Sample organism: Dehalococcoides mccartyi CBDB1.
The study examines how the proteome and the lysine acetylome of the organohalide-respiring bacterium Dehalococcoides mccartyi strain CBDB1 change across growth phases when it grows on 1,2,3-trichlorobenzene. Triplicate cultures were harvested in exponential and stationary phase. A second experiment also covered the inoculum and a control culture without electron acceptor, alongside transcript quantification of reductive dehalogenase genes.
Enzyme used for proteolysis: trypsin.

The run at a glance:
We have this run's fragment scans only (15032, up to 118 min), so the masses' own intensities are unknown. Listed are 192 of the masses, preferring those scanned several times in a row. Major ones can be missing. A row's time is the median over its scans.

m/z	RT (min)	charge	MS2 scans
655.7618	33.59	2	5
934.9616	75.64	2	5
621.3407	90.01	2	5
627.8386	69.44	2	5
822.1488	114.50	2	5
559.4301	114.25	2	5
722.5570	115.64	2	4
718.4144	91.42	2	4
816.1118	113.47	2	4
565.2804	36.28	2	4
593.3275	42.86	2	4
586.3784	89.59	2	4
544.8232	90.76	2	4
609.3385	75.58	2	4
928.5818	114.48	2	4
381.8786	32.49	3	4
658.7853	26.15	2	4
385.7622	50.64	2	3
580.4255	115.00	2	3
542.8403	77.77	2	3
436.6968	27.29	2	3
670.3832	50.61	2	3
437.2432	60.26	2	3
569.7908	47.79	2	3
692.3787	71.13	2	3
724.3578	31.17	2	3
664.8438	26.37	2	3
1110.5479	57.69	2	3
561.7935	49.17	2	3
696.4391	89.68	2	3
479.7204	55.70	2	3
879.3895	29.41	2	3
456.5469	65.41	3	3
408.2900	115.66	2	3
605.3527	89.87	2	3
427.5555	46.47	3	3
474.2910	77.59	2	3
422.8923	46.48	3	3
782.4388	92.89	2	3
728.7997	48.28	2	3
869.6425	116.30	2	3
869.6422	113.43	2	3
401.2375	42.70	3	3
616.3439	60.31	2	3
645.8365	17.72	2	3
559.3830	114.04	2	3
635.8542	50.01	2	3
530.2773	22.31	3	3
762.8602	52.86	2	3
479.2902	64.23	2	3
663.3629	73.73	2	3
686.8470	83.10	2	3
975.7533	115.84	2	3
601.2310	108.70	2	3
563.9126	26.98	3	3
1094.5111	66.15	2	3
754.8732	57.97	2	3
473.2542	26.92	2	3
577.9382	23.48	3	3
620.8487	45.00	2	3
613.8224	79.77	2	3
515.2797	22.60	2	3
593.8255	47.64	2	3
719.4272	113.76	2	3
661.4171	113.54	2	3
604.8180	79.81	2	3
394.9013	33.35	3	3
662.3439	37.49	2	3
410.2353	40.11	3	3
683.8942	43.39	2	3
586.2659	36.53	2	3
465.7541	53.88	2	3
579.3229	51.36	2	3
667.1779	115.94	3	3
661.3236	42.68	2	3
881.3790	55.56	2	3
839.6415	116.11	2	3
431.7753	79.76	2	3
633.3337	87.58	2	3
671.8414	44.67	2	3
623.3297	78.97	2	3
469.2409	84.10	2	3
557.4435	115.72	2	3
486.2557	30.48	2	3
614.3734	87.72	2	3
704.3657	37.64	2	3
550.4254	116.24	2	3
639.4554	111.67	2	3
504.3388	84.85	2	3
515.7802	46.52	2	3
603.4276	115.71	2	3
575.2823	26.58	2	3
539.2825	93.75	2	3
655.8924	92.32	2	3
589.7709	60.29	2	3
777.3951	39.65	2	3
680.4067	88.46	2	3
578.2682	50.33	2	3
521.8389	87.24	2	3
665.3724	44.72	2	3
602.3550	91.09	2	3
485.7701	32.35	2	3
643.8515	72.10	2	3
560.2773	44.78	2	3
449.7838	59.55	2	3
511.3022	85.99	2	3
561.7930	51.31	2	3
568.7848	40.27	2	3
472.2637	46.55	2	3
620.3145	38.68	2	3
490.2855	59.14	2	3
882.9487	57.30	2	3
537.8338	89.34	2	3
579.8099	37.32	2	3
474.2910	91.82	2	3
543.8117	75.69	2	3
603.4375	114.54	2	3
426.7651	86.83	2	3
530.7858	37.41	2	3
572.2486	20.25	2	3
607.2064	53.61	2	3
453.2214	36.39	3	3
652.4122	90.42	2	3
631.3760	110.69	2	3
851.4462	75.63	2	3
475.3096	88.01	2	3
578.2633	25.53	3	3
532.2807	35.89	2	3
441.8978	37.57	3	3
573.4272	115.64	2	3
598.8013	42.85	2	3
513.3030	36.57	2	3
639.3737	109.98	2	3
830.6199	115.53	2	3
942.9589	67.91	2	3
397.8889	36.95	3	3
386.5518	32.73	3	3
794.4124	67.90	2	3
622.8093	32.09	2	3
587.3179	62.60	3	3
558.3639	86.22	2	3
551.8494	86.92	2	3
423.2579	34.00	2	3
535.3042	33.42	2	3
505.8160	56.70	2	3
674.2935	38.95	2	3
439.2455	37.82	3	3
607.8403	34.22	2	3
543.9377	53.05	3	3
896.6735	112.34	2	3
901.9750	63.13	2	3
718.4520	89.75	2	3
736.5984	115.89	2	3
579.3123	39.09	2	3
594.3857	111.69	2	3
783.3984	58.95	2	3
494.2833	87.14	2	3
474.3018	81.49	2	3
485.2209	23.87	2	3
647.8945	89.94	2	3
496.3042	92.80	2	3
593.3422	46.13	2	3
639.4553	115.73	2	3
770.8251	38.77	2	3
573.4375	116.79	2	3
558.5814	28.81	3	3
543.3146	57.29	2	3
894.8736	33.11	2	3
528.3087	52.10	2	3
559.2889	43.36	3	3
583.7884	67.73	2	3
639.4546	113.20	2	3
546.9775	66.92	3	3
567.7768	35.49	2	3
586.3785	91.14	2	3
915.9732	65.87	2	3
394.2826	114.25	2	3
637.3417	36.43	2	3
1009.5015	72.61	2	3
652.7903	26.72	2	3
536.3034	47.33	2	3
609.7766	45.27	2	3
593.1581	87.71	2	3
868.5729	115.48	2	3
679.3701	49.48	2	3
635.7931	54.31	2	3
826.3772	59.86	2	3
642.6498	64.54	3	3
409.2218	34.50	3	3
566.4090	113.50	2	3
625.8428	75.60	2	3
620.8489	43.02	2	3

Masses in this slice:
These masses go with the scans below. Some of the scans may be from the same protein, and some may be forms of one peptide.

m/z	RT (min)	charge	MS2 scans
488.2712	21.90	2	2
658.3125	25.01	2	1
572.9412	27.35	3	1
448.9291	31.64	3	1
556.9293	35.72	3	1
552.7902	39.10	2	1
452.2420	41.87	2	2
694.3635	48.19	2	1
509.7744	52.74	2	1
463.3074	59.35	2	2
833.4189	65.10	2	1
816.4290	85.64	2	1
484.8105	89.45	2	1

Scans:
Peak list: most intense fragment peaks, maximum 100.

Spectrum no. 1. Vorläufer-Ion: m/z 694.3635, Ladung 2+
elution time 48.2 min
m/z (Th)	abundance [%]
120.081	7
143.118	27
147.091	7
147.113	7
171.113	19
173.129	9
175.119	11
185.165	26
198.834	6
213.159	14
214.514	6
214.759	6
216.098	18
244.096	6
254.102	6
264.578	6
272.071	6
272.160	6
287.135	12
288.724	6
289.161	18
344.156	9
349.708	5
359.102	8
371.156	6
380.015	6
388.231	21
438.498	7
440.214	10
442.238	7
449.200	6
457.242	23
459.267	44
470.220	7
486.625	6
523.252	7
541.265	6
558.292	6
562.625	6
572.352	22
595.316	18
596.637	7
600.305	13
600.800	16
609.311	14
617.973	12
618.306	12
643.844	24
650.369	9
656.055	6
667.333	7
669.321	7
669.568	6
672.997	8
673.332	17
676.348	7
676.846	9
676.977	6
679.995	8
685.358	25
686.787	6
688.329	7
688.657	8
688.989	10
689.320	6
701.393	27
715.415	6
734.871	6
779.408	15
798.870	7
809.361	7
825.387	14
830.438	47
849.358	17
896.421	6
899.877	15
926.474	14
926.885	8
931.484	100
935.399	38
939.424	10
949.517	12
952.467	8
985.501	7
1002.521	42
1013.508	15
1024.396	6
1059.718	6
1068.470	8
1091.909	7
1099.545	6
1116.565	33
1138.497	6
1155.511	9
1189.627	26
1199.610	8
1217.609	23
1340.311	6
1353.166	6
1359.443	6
Interpretation: GITNATEEIAVNR [very high, 99%]
Protein: Dihydroorotase (pyrC, A0A916KMT4)
Identified fragments: 143.12 -> a2+ | 171.11 -> b2+ | 175.12 -> y1+ | 216.10 -> internal TN | 272.16 -> b3+ | 287.14 -> internal TNA | 289.16 -> y2+ | 388.23 -> y3+ | 440.21 -> b5-NH3+ | 442.24 -> y4-NH3+ | 457.24 -> b5+ | 459.27 -> y4+ | 541.27 -> b6-NH3+ | 558.29 -> b6+ | 572.35 -> y5+ | 600.31 -> y11-H2O++ | 600.80 -> y11-NH3++ | 609.31 -> y11++ | 669.32 -> b7-H2O+ | 685.36 -> prec-H2O++ | 701.39 -> y6+ | 830.44 -> y7+ | 931.48 -> y8+ | 985.50 -> y9-NH3+ | 1002.52 -> y9+ | 1116.57 -> y10+ | 1199.61 -> y11-H2O+ | 1217.61 -> y11+

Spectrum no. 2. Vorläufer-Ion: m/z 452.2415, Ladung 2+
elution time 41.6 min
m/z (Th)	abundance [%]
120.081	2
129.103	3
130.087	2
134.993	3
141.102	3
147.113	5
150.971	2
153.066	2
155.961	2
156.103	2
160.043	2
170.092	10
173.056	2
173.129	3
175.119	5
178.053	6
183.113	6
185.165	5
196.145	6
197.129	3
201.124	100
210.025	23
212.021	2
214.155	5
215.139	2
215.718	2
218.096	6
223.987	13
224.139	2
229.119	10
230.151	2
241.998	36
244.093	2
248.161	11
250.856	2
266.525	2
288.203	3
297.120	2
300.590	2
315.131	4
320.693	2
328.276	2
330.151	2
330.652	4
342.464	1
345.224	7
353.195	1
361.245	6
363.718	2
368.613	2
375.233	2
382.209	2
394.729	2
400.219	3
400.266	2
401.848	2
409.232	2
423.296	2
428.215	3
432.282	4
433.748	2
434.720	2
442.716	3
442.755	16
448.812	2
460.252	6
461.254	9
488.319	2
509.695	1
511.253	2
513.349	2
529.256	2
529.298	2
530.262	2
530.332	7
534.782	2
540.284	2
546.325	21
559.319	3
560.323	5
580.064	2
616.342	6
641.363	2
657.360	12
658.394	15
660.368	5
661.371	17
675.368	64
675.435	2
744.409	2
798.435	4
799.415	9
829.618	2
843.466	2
Interpretation: DLENALTK [very high, 99%]
Protein: Nucleoid-associated protein cbdbA562 (cbdbA562, A0A916KM14)
Identified fragments: 129.10 -> y1-H2O+ | 130.09 -> y1-NH3+ | 147.11 -> y1+ | 197.13 -> internal LT-H2O | 201.12 -> a2+ | 215.14 -> internal LT | 229.12 -> b2+ | 230.15 -> y2-H2O+ | 244.09 -> internal EN | 248.16 -> y2+ | 297.12 -> internal ENA-H2O | 315.13 -> internal ENA | 361.25 -> y3+ | 394.73 -> y7++ | 400.22 -> internal NALT | 428.22 -> internal LENA | 432.28 -> y4+ | 529.30 -> y5-NH3+ | 546.33 -> y5+ | 657.36 -> y6-H2O+ | 675.37 -> y6+

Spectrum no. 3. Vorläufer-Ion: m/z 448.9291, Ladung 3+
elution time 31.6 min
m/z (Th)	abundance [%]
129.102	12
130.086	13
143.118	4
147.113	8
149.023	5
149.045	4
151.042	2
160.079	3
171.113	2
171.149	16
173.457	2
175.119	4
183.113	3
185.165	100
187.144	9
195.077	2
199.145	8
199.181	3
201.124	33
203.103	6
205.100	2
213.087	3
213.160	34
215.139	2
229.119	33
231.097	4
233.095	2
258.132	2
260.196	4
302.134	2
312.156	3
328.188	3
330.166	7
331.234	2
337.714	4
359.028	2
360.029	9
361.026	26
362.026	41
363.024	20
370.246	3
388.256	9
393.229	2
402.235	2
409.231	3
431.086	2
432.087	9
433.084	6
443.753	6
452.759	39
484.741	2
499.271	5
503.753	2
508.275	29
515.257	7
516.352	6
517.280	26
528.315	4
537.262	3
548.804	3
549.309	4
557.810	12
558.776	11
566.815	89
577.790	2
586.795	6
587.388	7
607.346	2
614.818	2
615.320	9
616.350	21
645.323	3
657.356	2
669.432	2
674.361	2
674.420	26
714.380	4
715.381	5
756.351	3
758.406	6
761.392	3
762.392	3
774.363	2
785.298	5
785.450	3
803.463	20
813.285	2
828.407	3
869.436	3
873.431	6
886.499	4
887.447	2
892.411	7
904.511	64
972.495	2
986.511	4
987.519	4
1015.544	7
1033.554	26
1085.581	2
Interpretation: IVVETESAKGAIK [high, 95%]
Protein: Nucleoid-associated protein cbdbA562 (cbdbA562, A0A916KM14)
Identified fragments: 129.10 -> y1-H2O+ | 130.09 -> y1-NH3+ | 147.11 -> y1+ | 171.15 -> internal VV-CO | 185.17 -> a2+ | 199.15 -> internal VV | 201.12 -> internal VE-CO | 203.10 -> internal ET-CO | 213.09 -> internal ET-H2O | 213.16 -> b2+ | 229.12 -> internal VE | 231.10 -> internal ET | 260.20 -> y2+ | 312.16 -> internal VET-H2O | 328.19 -> internal VVE | 330.17 -> internal VET | 331.23 -> y3+ | 337.71 -> y7++ | 370.25 -> y4-H2O+ | 388.26 -> y4+ | 393.23 -> y8-H2O++ | 402.24 -> y8++ | 443.75 -> y9-H2O++ | 452.76 -> y9++ | 508.28 -> y10-H2O++ | 516.35 -> y5+ | 517.28 -> y10++ | 557.81 -> y11-H2O++ | 566.82 -> y11++ | 587.39 -> y6+ | 607.35 -> y12-H2O++ | 616.35 -> y12++ | 674.42 -> y7+ | 785.45 -> y8-H2O+ | 803.46 -> y8+ | 886.50 -> y9-H2O+ | 904.51 -> y9+ | 1015.54 -> y10-H2O+ | 1033.55 -> y10+ | 1085.58 -> b11+

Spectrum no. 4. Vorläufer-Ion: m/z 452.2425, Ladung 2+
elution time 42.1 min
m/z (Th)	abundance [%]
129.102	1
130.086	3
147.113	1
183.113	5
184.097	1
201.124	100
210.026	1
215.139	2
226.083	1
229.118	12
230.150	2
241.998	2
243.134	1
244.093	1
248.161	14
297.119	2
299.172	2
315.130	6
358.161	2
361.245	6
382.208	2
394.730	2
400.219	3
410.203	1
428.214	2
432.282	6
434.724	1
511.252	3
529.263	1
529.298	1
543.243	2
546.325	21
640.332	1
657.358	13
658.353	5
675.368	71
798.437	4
Same precursor as scan 2. Recurring here: that scan's b2+, y1+, y2+, y3+, y4+, y5+, y6+ and y7++.
Interpretation: DLENALTK [very high, 99%]
Protein: Nucleoid-associated protein cbdbA562 (cbdbA562, A0A916KM14)
Identified fragments: 129.10 -> y1-H2O+ | 130.09 -> y1-NH3+ | 147.11 -> y1+ | 201.12 -> a2+ | 215.14 -> internal LT | 226.08 -> internal EN-H2O | 229.12 -> b2+ | 230.15 -> y2-H2O+ | 243.13 -> internal LE | 244.09 -> internal EN | 248.16 -> y2+ | 297.12 -> internal ENA-H2O | 299.17 -> internal NAL | 315.13 -> internal ENA | 358.16 -> b3+ | 361.25 -> y3+ | 394.73 -> y7++ | 400.22 -> internal NALT | 428.21 -> internal LENA | 432.28 -> y4+ | 529.30 -> y5-NH3+ | 543.24 -> b5+ | 546.33 -> y5+ | 657.36 -> y6-H2O+ | 675.37 -> y6+

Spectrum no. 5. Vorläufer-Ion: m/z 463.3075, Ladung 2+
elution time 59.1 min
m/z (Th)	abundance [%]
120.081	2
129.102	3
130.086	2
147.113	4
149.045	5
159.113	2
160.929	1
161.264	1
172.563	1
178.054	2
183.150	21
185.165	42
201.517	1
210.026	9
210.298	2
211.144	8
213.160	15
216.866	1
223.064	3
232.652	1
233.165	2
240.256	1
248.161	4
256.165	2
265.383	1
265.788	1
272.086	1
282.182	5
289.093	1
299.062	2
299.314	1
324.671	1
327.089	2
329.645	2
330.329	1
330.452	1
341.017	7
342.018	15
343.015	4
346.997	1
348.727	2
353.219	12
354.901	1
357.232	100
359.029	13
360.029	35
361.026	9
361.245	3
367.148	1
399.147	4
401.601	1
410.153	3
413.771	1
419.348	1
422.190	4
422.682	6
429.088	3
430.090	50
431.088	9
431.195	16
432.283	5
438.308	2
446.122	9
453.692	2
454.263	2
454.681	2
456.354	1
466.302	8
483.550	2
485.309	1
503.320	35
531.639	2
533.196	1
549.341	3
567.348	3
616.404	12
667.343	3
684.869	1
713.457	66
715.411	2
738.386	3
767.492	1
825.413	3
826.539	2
Interpretation: VLPIAAITK [very high, 99%]
Protein: Dihydroorotase (pyrC, A0A916KMT4)
Identified fragments: 129.10 -> y1-H2O+ | 130.09 -> y1-NH3+ | 147.11 -> y1+ | 183.15 -> internal LP-CO | 185.17 -> a2+ | 211.14 -> internal LP | 213.16 -> b2+ | 248.16 -> y2+ | 256.17 -> internal IAA | 282.18 -> internal PIA | 353.22 -> internal PIAA | 357.23 -> y7++ | 361.25 -> y3+ | 413.77 -> y8++ | 432.28 -> y4+ | 466.30 -> internal PIAAI | 485.31 -> y5-H2O+ | 503.32 -> y5+ | 567.35 -> internal PIAAIT | 616.40 -> y6+ | 713.46 -> y7+ | 826.54 -> y8+

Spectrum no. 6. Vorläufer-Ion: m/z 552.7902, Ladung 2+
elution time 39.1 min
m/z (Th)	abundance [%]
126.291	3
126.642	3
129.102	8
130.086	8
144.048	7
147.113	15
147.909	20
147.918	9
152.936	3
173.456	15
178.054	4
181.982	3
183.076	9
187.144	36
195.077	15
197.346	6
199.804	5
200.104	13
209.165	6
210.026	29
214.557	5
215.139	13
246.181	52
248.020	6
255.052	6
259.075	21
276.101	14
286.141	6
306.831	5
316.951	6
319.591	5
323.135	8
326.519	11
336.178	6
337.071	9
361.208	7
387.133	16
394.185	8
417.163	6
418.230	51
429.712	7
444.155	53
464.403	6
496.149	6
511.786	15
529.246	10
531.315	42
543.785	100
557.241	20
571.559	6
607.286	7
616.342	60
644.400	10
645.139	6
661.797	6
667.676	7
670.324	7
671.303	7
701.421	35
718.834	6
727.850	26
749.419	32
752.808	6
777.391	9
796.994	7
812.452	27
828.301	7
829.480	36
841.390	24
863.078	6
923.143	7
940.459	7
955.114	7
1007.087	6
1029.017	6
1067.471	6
Interpretation: QM[Oxidation]QGLIGDVK [very high, 99%]
Protein: Nucleoid-associated protein cbdbA562 (cbdbA562, A0A916KM14)
Identified fragments: 129.10 -> y1-H2O+ | 130.09 -> y1-NH3+ | 147.11 -> y1+ | 246.18 -> y2+ | 259.08 -> b2-NH3+ | 276.10 -> b2+ | 286.14 -> internal IGD | 361.21 -> y3+ | 387.13 -> b3-NH3+ | 418.23 -> y4+ | 444.16 -> b4-NH3+ | 531.32 -> y5+ | 543.79 -> prec-H2O++ | 557.24 -> b5-NH3+ | 644.40 -> y6+ | 670.32 -> b6-NH3+ | 701.42 -> y7+ | 812.45 -> y8-NH3+ | 829.48 -> y8+ | 841.39 -> b8-H2O+ | 940.46 -> b9-H2O+

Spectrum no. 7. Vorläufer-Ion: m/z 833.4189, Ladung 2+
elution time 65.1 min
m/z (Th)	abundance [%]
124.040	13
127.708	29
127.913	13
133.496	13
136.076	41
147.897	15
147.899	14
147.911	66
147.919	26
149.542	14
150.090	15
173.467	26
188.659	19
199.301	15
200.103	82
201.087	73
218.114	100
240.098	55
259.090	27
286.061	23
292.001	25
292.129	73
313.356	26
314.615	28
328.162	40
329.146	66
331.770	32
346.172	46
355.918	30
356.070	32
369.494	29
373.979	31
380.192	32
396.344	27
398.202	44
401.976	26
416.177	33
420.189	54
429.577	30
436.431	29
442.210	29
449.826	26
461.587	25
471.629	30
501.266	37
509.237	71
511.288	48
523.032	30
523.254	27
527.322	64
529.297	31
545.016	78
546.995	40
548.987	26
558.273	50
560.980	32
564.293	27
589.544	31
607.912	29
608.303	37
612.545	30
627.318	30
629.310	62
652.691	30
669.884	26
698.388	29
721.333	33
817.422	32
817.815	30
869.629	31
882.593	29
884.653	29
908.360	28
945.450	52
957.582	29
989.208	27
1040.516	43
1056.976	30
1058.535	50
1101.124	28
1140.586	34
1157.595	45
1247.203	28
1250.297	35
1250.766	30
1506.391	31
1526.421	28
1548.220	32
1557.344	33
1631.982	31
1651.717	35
Interpretation: VNTTIAC[Carbamidomethyl]GQIVYQQA [high, 90%]
Protein: Dihydroorotase (pyrC, A0A916KMT4)
Identified fragments: 136.08 -> Y immonium | 200.10 -> y2-H2O+ | 201.09 -> y2-NH3+ | 218.11 -> y2+ | 328.16 -> y3-H2O+ | 329.15 -> y3-NH3+ | 346.17 -> y3+ | 398.20 -> b4-H2O+ | 420.19 -> internal YQQ | 509.24 -> y4+ | 511.29 -> b5-H2O+ | 529.30 -> b5+ | 608.30 -> y5+ | 945.45 -> b9+ | 1040.52 -> b10-H2O+ | 1058.54 -> b10+ | 1140.59 -> b11-NH3+ | 1157.60 -> b11+

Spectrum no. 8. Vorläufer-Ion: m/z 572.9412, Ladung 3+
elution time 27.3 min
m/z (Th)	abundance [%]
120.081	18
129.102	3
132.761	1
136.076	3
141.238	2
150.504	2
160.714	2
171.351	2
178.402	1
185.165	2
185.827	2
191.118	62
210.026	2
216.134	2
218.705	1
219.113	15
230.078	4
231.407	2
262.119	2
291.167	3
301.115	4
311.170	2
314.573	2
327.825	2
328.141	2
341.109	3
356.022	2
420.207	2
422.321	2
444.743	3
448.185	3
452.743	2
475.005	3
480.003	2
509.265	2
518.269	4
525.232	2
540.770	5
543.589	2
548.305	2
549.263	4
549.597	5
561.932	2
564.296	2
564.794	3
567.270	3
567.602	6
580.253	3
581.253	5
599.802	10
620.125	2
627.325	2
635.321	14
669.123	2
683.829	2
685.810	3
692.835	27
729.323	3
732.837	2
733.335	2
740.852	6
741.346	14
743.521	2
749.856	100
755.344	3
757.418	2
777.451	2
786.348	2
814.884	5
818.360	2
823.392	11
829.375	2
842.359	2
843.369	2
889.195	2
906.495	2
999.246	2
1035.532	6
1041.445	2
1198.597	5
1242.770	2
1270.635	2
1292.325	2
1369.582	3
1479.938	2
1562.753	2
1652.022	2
Interpretation: AFNDAYEETKKEGSK [very high, 99%]
Protein: Nucleoid-associated protein cbdbA562 (cbdbA562, A0A916KM14)
Identified fragments: 120.08 -> F immonium | 129.10 -> y1-H2O+ | 136.08 -> Y immonium | 191.12 -> a2+ | 216.13 -> y2-H2O+ | 219.11 -> b2+ | 230.08 -> internal ND | 262.12 -> internal FN | 291.17 -> y3+ | 301.12 -> internal NDA | 420.21 -> y4+ | 444.74 -> y8-H2O++ | 448.19 -> b4+ | 509.27 -> y9-H2O++ | 518.27 -> y9++ | 548.31 -> y5+ | 549.26 -> y14+++ | 549.60 -> y14+++ iso1 | 567.27 -> prec-NH3+++ | 567.60 -> prec-NH3+++ iso1 | 599.80 -> y10++ | 635.32 -> y11++ | 683.83 -> y12-H2O++ | 692.84 -> y12++ | 733.34 -> b13-H2O++ | 740.85 -> y13-H2O++ | 741.35 -> y13-NH3++ | 749.86 -> y13++ | 777.45 -> y7+ | 814.88 -> y14-NH3++ | 823.39 -> y14++ | 906.50 -> y8+ | 1035.53 -> y9+ | 1198.60 -> y10+

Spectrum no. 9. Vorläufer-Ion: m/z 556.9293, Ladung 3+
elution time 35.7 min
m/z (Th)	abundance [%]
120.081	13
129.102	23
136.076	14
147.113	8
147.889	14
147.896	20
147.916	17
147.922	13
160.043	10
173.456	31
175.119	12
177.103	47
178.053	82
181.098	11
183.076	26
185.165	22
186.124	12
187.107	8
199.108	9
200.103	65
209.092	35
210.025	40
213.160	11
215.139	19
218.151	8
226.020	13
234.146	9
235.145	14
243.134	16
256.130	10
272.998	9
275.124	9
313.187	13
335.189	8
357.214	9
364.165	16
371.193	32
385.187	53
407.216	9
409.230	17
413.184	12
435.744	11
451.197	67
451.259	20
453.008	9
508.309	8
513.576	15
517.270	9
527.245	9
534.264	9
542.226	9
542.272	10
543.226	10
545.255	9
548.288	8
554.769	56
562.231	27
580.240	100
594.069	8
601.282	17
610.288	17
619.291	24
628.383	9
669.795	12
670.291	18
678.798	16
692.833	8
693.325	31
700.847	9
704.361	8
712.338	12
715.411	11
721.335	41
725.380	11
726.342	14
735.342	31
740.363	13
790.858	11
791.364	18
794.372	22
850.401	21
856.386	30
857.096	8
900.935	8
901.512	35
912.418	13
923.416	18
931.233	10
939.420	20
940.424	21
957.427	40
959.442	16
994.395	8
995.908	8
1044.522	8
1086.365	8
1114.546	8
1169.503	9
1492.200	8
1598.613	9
Interpretation: EPGFEGKETIESGC[Carbamidomethyl]K via the M+1 peak [high, 90%]
Protein: Dihydroorotase (pyrC, A0A916KMT4)
Identified fragments: 120.08 -> F immonium | 129.10 -> y1-H2O+ | 147.11 -> y1+ | 199.11 -> a2+ | 209.09 -> b2-H2O+ | 256.13 -> a3+ | 364.17 -> y3+ | 413.18 -> b4-H2O+ | 451.20 -> y4+ | 513.58 -> y14+++ | 542.23 -> b5-H2O+ | 543.23 -> b5-H2O+ iso1 | 554.77 -> y10++ | 562.23 -> y5-H2O+ | 580.24 -> y5+ | 610.29 -> y11-H2O++ | 619.29 -> y11++ | 693.33 -> y6+ | 721.34 -> y13++ | 794.37 -> y7+ | 856.39 -> b8-H2O+ | 923.42 -> y8+ | 957.43 -> b9-H2O+

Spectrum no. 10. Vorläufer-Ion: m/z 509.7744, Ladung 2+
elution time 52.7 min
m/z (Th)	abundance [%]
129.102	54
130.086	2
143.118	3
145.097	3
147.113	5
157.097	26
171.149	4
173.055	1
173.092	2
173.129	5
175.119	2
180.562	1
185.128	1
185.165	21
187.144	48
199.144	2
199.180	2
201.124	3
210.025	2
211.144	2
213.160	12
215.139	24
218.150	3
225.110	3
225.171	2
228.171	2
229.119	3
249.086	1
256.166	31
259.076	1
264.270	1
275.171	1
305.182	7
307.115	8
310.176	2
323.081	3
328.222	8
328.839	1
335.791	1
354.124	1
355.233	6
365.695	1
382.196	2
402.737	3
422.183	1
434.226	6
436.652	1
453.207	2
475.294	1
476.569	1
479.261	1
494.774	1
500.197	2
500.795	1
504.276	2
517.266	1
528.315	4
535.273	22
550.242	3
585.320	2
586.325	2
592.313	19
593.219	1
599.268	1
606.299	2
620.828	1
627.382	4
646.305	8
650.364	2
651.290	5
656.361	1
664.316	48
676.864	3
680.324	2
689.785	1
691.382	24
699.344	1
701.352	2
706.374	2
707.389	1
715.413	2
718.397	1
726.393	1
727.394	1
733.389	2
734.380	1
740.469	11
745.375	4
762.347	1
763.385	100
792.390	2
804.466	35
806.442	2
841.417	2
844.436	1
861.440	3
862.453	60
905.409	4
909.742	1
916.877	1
Interpretation: [Carbamyl]-IVVETESAK [high, 85%]
Protein: Nucleoid-associated protein cbdbA562 (cbdbA562, A0A916KM14)
Identified fragments: 129.10 -> a1+ | 130.09 -> y1-NH3+ | 147.11 -> y1+ | 157.10 -> b1+ | 171.15 -> internal VV-CO | 199.14 -> internal VV | 201.12 -> y2-NH3+ | 218.15 -> y2+ | 228.17 -> a2+ | 229.12 -> internal VE | 256.17 -> b2+ | 305.18 -> y3+ | 355.23 -> b3+ | 382.20 -> y7++ | 434.23 -> y4+ | 517.27 -> y5-H2O+ | 535.27 -> y5+ | 585.32 -> b5+ | 646.31 -> y6-H2O+ | 664.32 -> y6+ | 745.38 -> y7-H2O+ | 763.39 -> y7+ | 844.44 -> y8-H2O+ | 862.45 -> y8+

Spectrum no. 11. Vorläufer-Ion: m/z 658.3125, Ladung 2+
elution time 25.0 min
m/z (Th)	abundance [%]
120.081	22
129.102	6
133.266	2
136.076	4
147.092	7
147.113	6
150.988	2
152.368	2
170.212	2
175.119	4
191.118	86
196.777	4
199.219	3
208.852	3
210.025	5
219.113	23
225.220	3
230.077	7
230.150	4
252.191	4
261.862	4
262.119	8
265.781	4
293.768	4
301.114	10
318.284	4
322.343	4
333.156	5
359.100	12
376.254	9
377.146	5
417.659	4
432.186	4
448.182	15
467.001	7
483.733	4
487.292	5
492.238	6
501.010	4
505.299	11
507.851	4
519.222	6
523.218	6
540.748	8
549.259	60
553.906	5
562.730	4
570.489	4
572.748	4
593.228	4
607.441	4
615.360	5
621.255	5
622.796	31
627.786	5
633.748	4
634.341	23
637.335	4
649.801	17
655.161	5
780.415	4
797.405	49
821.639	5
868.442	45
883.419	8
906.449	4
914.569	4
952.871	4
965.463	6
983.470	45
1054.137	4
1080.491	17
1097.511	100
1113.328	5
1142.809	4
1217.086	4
Compared with scan 8, the neutral mass is about 401.19 Da lighter. The peaks in common include that scan's b2+ and b4+. Moved by the same mass: that scan's y5+ to 147.11 (y1+ here), y7+ to 376.25 (y3+ here), y8+ to 505.30 (y4+ here), y9+ to 634.34 (y5+ here), y10+ to 797.41 (y6+ here).
Interpretation: AFNDAYEETKK [very high, 99%]
Protein: Nucleoid-associated protein cbdbA562 (cbdbA562, A0A916KM14)
Identified fragments: 120.08 -> F immonium | 129.10 -> y1-H2O+ | 136.08 -> Y immonium | 147.11 -> y1+ | 191.12 -> a2+ | 219.11 -> b2+ | 230.08 -> internal ND | 230.15 -> internal TK | 262.12 -> internal FN | 301.11 -> internal NDA | 333.16 -> b3+ | 376.25 -> y3+ | 377.15 -> internal FND | 448.18 -> b4+ | 487.29 -> y4-H2O+ | 492.24 -> y8++ | 505.30 -> y4+ | 519.22 -> b5+ | 540.75 -> y9-NH3++ | 549.26 -> y9++ | 622.80 -> y10++ | 634.34 -> y5+ | 649.80 -> prec-NH3++ | 797.41 -> y6+ | 868.44 -> y7+ | 965.46 -> y8-H2O+ | 983.47 -> y8+ | 1080.49 -> y9-NH3+ | 1097.51 -> y9+

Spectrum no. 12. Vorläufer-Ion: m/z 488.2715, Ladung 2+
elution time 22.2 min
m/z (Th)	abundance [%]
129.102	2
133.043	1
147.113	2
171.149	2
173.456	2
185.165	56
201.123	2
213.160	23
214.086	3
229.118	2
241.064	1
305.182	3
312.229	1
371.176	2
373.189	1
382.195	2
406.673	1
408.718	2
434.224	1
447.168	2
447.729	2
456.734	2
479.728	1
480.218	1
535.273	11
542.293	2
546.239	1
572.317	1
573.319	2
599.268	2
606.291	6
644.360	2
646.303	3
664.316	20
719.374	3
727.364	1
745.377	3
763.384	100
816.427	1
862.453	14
Compared with scan 10, this peptide measures about 43.01 Da lighter. Shared peaks include scan 10's y1+, y3+, y4+, y5+, y6+, y7+, y7++ and y8+. Moved by the same mass: that scan's b2+ to 213.16, b3+ to 312.23.
Interpretation: IVVETESAK [very high, 98%]
Protein: Nucleoid-associated protein cbdbA562 (cbdbA562, A0A916KM14)
Identified fragments: 129.10 -> y1-H2O+ | 147.11 -> y1+ | 185.17 -> a2+ | 201.12 -> y2-NH3+ | 213.16 -> b2+ | 229.12 -> internal VE | 305.18 -> y3+ | 312.23 -> b3+ | 373.19 -> y7-H2O++ | 382.20 -> y7++ | 434.22 -> y4+ | 535.27 -> y5+ | 646.30 -> y6-H2O+ | 664.32 -> y6+ | 745.38 -> y7-H2O+ | 763.38 -> y7+ | 862.45 -> y8+

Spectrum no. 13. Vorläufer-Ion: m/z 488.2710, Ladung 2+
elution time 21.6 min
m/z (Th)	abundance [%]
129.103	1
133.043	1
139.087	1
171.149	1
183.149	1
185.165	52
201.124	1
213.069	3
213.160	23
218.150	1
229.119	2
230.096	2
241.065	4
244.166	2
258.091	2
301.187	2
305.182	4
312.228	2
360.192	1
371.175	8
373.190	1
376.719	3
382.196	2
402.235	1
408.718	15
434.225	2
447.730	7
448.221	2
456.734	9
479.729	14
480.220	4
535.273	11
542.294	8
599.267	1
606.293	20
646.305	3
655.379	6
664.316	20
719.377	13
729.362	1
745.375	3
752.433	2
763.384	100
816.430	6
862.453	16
Same precursor as scan 12. Recurring here: that scan's b3+, y3+, y4+, y5+, y6+, y7+, y7++ and y8+.
Interpretation: IVVETESAK [very high, 98%]
Protein: Nucleoid-associated protein cbdbA562 (cbdbA562, A0A916KM14)
Identified fragments: 129.10 -> y1-H2O+ | 185.17 -> a2+ | 201.12 -> y2-NH3+ | 213.16 -> b2+ | 218.15 -> y2+ | 229.12 -> internal VE | 305.18 -> y3+ | 312.23 -> b3+ | 373.19 -> y7-H2O++ | 382.20 -> y7++ | 434.23 -> y4+ | 535.27 -> y5+ | 646.31 -> y6-H2O+ | 664.32 -> y6+ | 745.38 -> y7-H2O+ | 763.38 -> y7+ | 862.45 -> y8+
Further peaks fit a co-eluting peptide: C[Carbamidomethyl]PIGM[Oxidation]TGPK, charge 2, m/z 488.73; its peaks: 244.17 -> y2+ | 258.09 -> b2+ | 301.19 -> y3+ | 371.18 -> b3+ | 402.24 -> y4+ | 606.29 -> y6+ | 719.38 -> y7+ | 816.43 -> y8+

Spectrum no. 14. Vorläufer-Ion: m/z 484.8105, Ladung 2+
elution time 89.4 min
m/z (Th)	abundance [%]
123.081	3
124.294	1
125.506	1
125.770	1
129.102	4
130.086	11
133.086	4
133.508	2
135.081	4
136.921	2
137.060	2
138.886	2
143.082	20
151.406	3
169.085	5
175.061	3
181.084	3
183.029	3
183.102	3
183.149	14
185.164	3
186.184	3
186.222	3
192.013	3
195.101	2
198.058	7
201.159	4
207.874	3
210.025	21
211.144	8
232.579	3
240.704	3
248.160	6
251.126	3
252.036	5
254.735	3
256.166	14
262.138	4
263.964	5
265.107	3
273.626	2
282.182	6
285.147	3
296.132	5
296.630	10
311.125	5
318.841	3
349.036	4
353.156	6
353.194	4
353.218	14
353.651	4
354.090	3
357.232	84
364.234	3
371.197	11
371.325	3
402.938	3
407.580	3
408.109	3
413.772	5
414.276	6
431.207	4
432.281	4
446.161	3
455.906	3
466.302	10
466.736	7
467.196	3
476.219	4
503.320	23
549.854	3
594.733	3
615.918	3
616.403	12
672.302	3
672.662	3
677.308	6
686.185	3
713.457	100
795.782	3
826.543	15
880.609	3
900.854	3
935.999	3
Relative to scan 5, this peptide measures about 43.01 Da heavier. Shared peaks include that scan's y2+, y4+, y5+, y6+, y7+, y7++, y8+ and y8++. Moved by the same mass: scan 5's b2+ to 256.17.
Interpretation: [Carbamyl]-VLPIAAITK [high, 90%]
Protein: Dihydroorotase (pyrC, A0A916KMT4)
Identified fragments: 129.10 -> y1-H2O+ | 130.09 -> y1-NH3+ | 143.08 -> b1+ | 183.15 -> internal LP-CO | 211.14 -> internal LP | 248.16 -> y2+ | 256.17 -> b2+ | 282.18 -> internal PIA | 353.22 -> b3+ | 357.23 -> y7++ | 413.77 -> y8++ | 432.28 -> y4+ | 466.30 -> b4+ | 503.32 -> y5+ | 616.40 -> y6+ | 713.46 -> y7+ | 826.54 -> y8+

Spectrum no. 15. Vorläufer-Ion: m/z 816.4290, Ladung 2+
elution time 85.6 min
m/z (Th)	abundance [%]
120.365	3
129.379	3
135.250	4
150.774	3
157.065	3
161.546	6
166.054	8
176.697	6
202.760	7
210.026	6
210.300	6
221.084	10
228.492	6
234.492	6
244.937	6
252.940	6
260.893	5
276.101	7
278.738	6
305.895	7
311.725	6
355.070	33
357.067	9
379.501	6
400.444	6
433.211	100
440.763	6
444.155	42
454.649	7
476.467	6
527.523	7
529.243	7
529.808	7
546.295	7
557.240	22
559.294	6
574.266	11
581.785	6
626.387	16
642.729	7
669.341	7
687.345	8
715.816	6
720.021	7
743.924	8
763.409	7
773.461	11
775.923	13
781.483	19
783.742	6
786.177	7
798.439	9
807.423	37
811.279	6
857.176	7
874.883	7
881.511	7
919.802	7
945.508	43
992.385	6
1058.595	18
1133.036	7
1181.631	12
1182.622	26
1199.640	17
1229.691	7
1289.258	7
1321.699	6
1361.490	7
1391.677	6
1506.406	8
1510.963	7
Against scan 6, this peptide measures about 527.28 Da heavier. The peaks in common include that scan's b2+. Moved by the same mass: that scan's y2+ to 773.46 (y7+ here), y4+ to 945.51 (y9+ here), y5+ to 1058.60 (y10+ here).
Interpretation: QM[Oxidation]QGLIGDVKIPGLM[Oxidation] [high, 95%]; or QM[Oxidation]QGLIGDVKIP[Oxidation]GLM [very low, 5%]
Too few site-determining ions to place the modification firmly.
Protein: Nucleoid-associated protein cbdbA562 (cbdbA562, A0A916KM14)
Identified fragments (best match): 166.05 -> y1+ | 276.10 -> b2+ | 433.21 -> y4+ | 444.16 -> b4-NH3+ | 546.30 -> y5+ | 557.24 -> b5-NH3+ | 574.27 -> b5+ | 669.34 -> b6-H2O+ | 687.35 -> b6+ | 773.46 -> y7+ | 807.42 -> prec-H2O++ | 881.51 -> y9-CH4SO+ | 945.51 -> y9+ | 1058.60 -> y10+ | 1181.63 -> b11-H2O+ | 1182.62 -> b11-NH3+ | 1199.64 -> b11+

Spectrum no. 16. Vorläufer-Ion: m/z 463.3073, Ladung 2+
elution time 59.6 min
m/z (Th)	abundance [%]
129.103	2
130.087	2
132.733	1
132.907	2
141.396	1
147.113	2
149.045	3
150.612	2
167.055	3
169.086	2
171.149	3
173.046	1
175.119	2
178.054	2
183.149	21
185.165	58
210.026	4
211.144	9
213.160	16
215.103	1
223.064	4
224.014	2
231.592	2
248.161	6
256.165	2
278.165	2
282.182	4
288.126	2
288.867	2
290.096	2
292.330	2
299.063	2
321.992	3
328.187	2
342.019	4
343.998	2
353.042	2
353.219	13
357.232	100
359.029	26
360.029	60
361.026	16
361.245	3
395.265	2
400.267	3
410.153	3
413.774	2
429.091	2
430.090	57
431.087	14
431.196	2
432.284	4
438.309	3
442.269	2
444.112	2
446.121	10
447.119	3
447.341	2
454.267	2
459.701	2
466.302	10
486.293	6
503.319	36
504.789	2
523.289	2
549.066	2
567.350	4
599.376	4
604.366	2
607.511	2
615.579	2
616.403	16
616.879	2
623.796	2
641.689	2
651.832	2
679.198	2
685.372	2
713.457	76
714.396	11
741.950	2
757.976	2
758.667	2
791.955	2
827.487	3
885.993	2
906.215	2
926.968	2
The same precursor as scan 5. The peaks in common include scan 5's y2+, y3+, y4+, y5+, y6+, y7+, y7++ and y8++.
Interpretation: VLPIAAITK [very high, 99%]
Protein: Dihydroorotase (pyrC, A0A916KMT4)
Identified fragments: 129.10 -> y1-H2O+ | 130.09 -> y1-NH3+ | 147.11 -> y1+ | 183.15 -> internal LP-CO | 185.17 -> a2+ | 211.14 -> internal LP | 213.16 -> b2+ | 248.16 -> y2+ | 256.17 -> internal IAA | 282.18 -> internal PIA | 353.22 -> internal PIAA | 357.23 -> y7++ | 361.25 -> y3+ | 395.27 -> internal LPIA | 413.77 -> y8++ | 432.28 -> y4+ | 466.30 -> internal PIAAI | 486.29 -> y5-NH3+ | 503.32 -> y5+ | 567.35 -> internal PIAAIT | 599.38 -> y6-NH3+ | 616.40 -> y6+ | 713.46 -> y7+

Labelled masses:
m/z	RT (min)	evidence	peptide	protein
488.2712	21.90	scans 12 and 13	IVVETESAK	cbdbA562
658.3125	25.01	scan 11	AFNDAYEETKK	cbdbA562
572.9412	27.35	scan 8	AFNDAYEETKKEGSK	cbdbA562
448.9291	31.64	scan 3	IVVETESAKGAIK	cbdbA562
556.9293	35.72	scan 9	EPGFEGKETIESGC[Carbamidomethyl]K via the M+1 peak	pyrC
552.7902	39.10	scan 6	QM[Oxidation]QGLIGDVK	cbdbA562
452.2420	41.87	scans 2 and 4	DLENALTK	cbdbA562
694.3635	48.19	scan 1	GITNATEEIAVNR	pyrC
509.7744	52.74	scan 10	[Carbamyl]-IVVETESAK	cbdbA562
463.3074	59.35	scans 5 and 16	VLPIAAITK	pyrC
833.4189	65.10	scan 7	VNTTIAC[Carbamidomethyl]GQIVYQQA	pyrC
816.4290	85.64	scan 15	QM[Oxidation]QGLIGDVKIPGLM[Oxidation] (site uncertain)	cbdbA562
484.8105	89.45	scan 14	[Carbamyl]-VLPIAAITK	pyrC

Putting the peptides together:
- Scans 1, 5, 7, 9, 14 and 16: 4 peptides of Dihydroorotase (pyrC, A0A916KMT4). These scans cover residues 66-80, 121-129, 205-217 and 414-428 of its 428 residues.
- Scans 2, 3, 4, 6, 8, 10, 11, 12, 13 and 15: 7 peptides of Nucleoid-associated protein cbdbA562 (cbdbA562, A0A916KM14). These scans cover residues 24-36 and 62-99 of its 99 residues.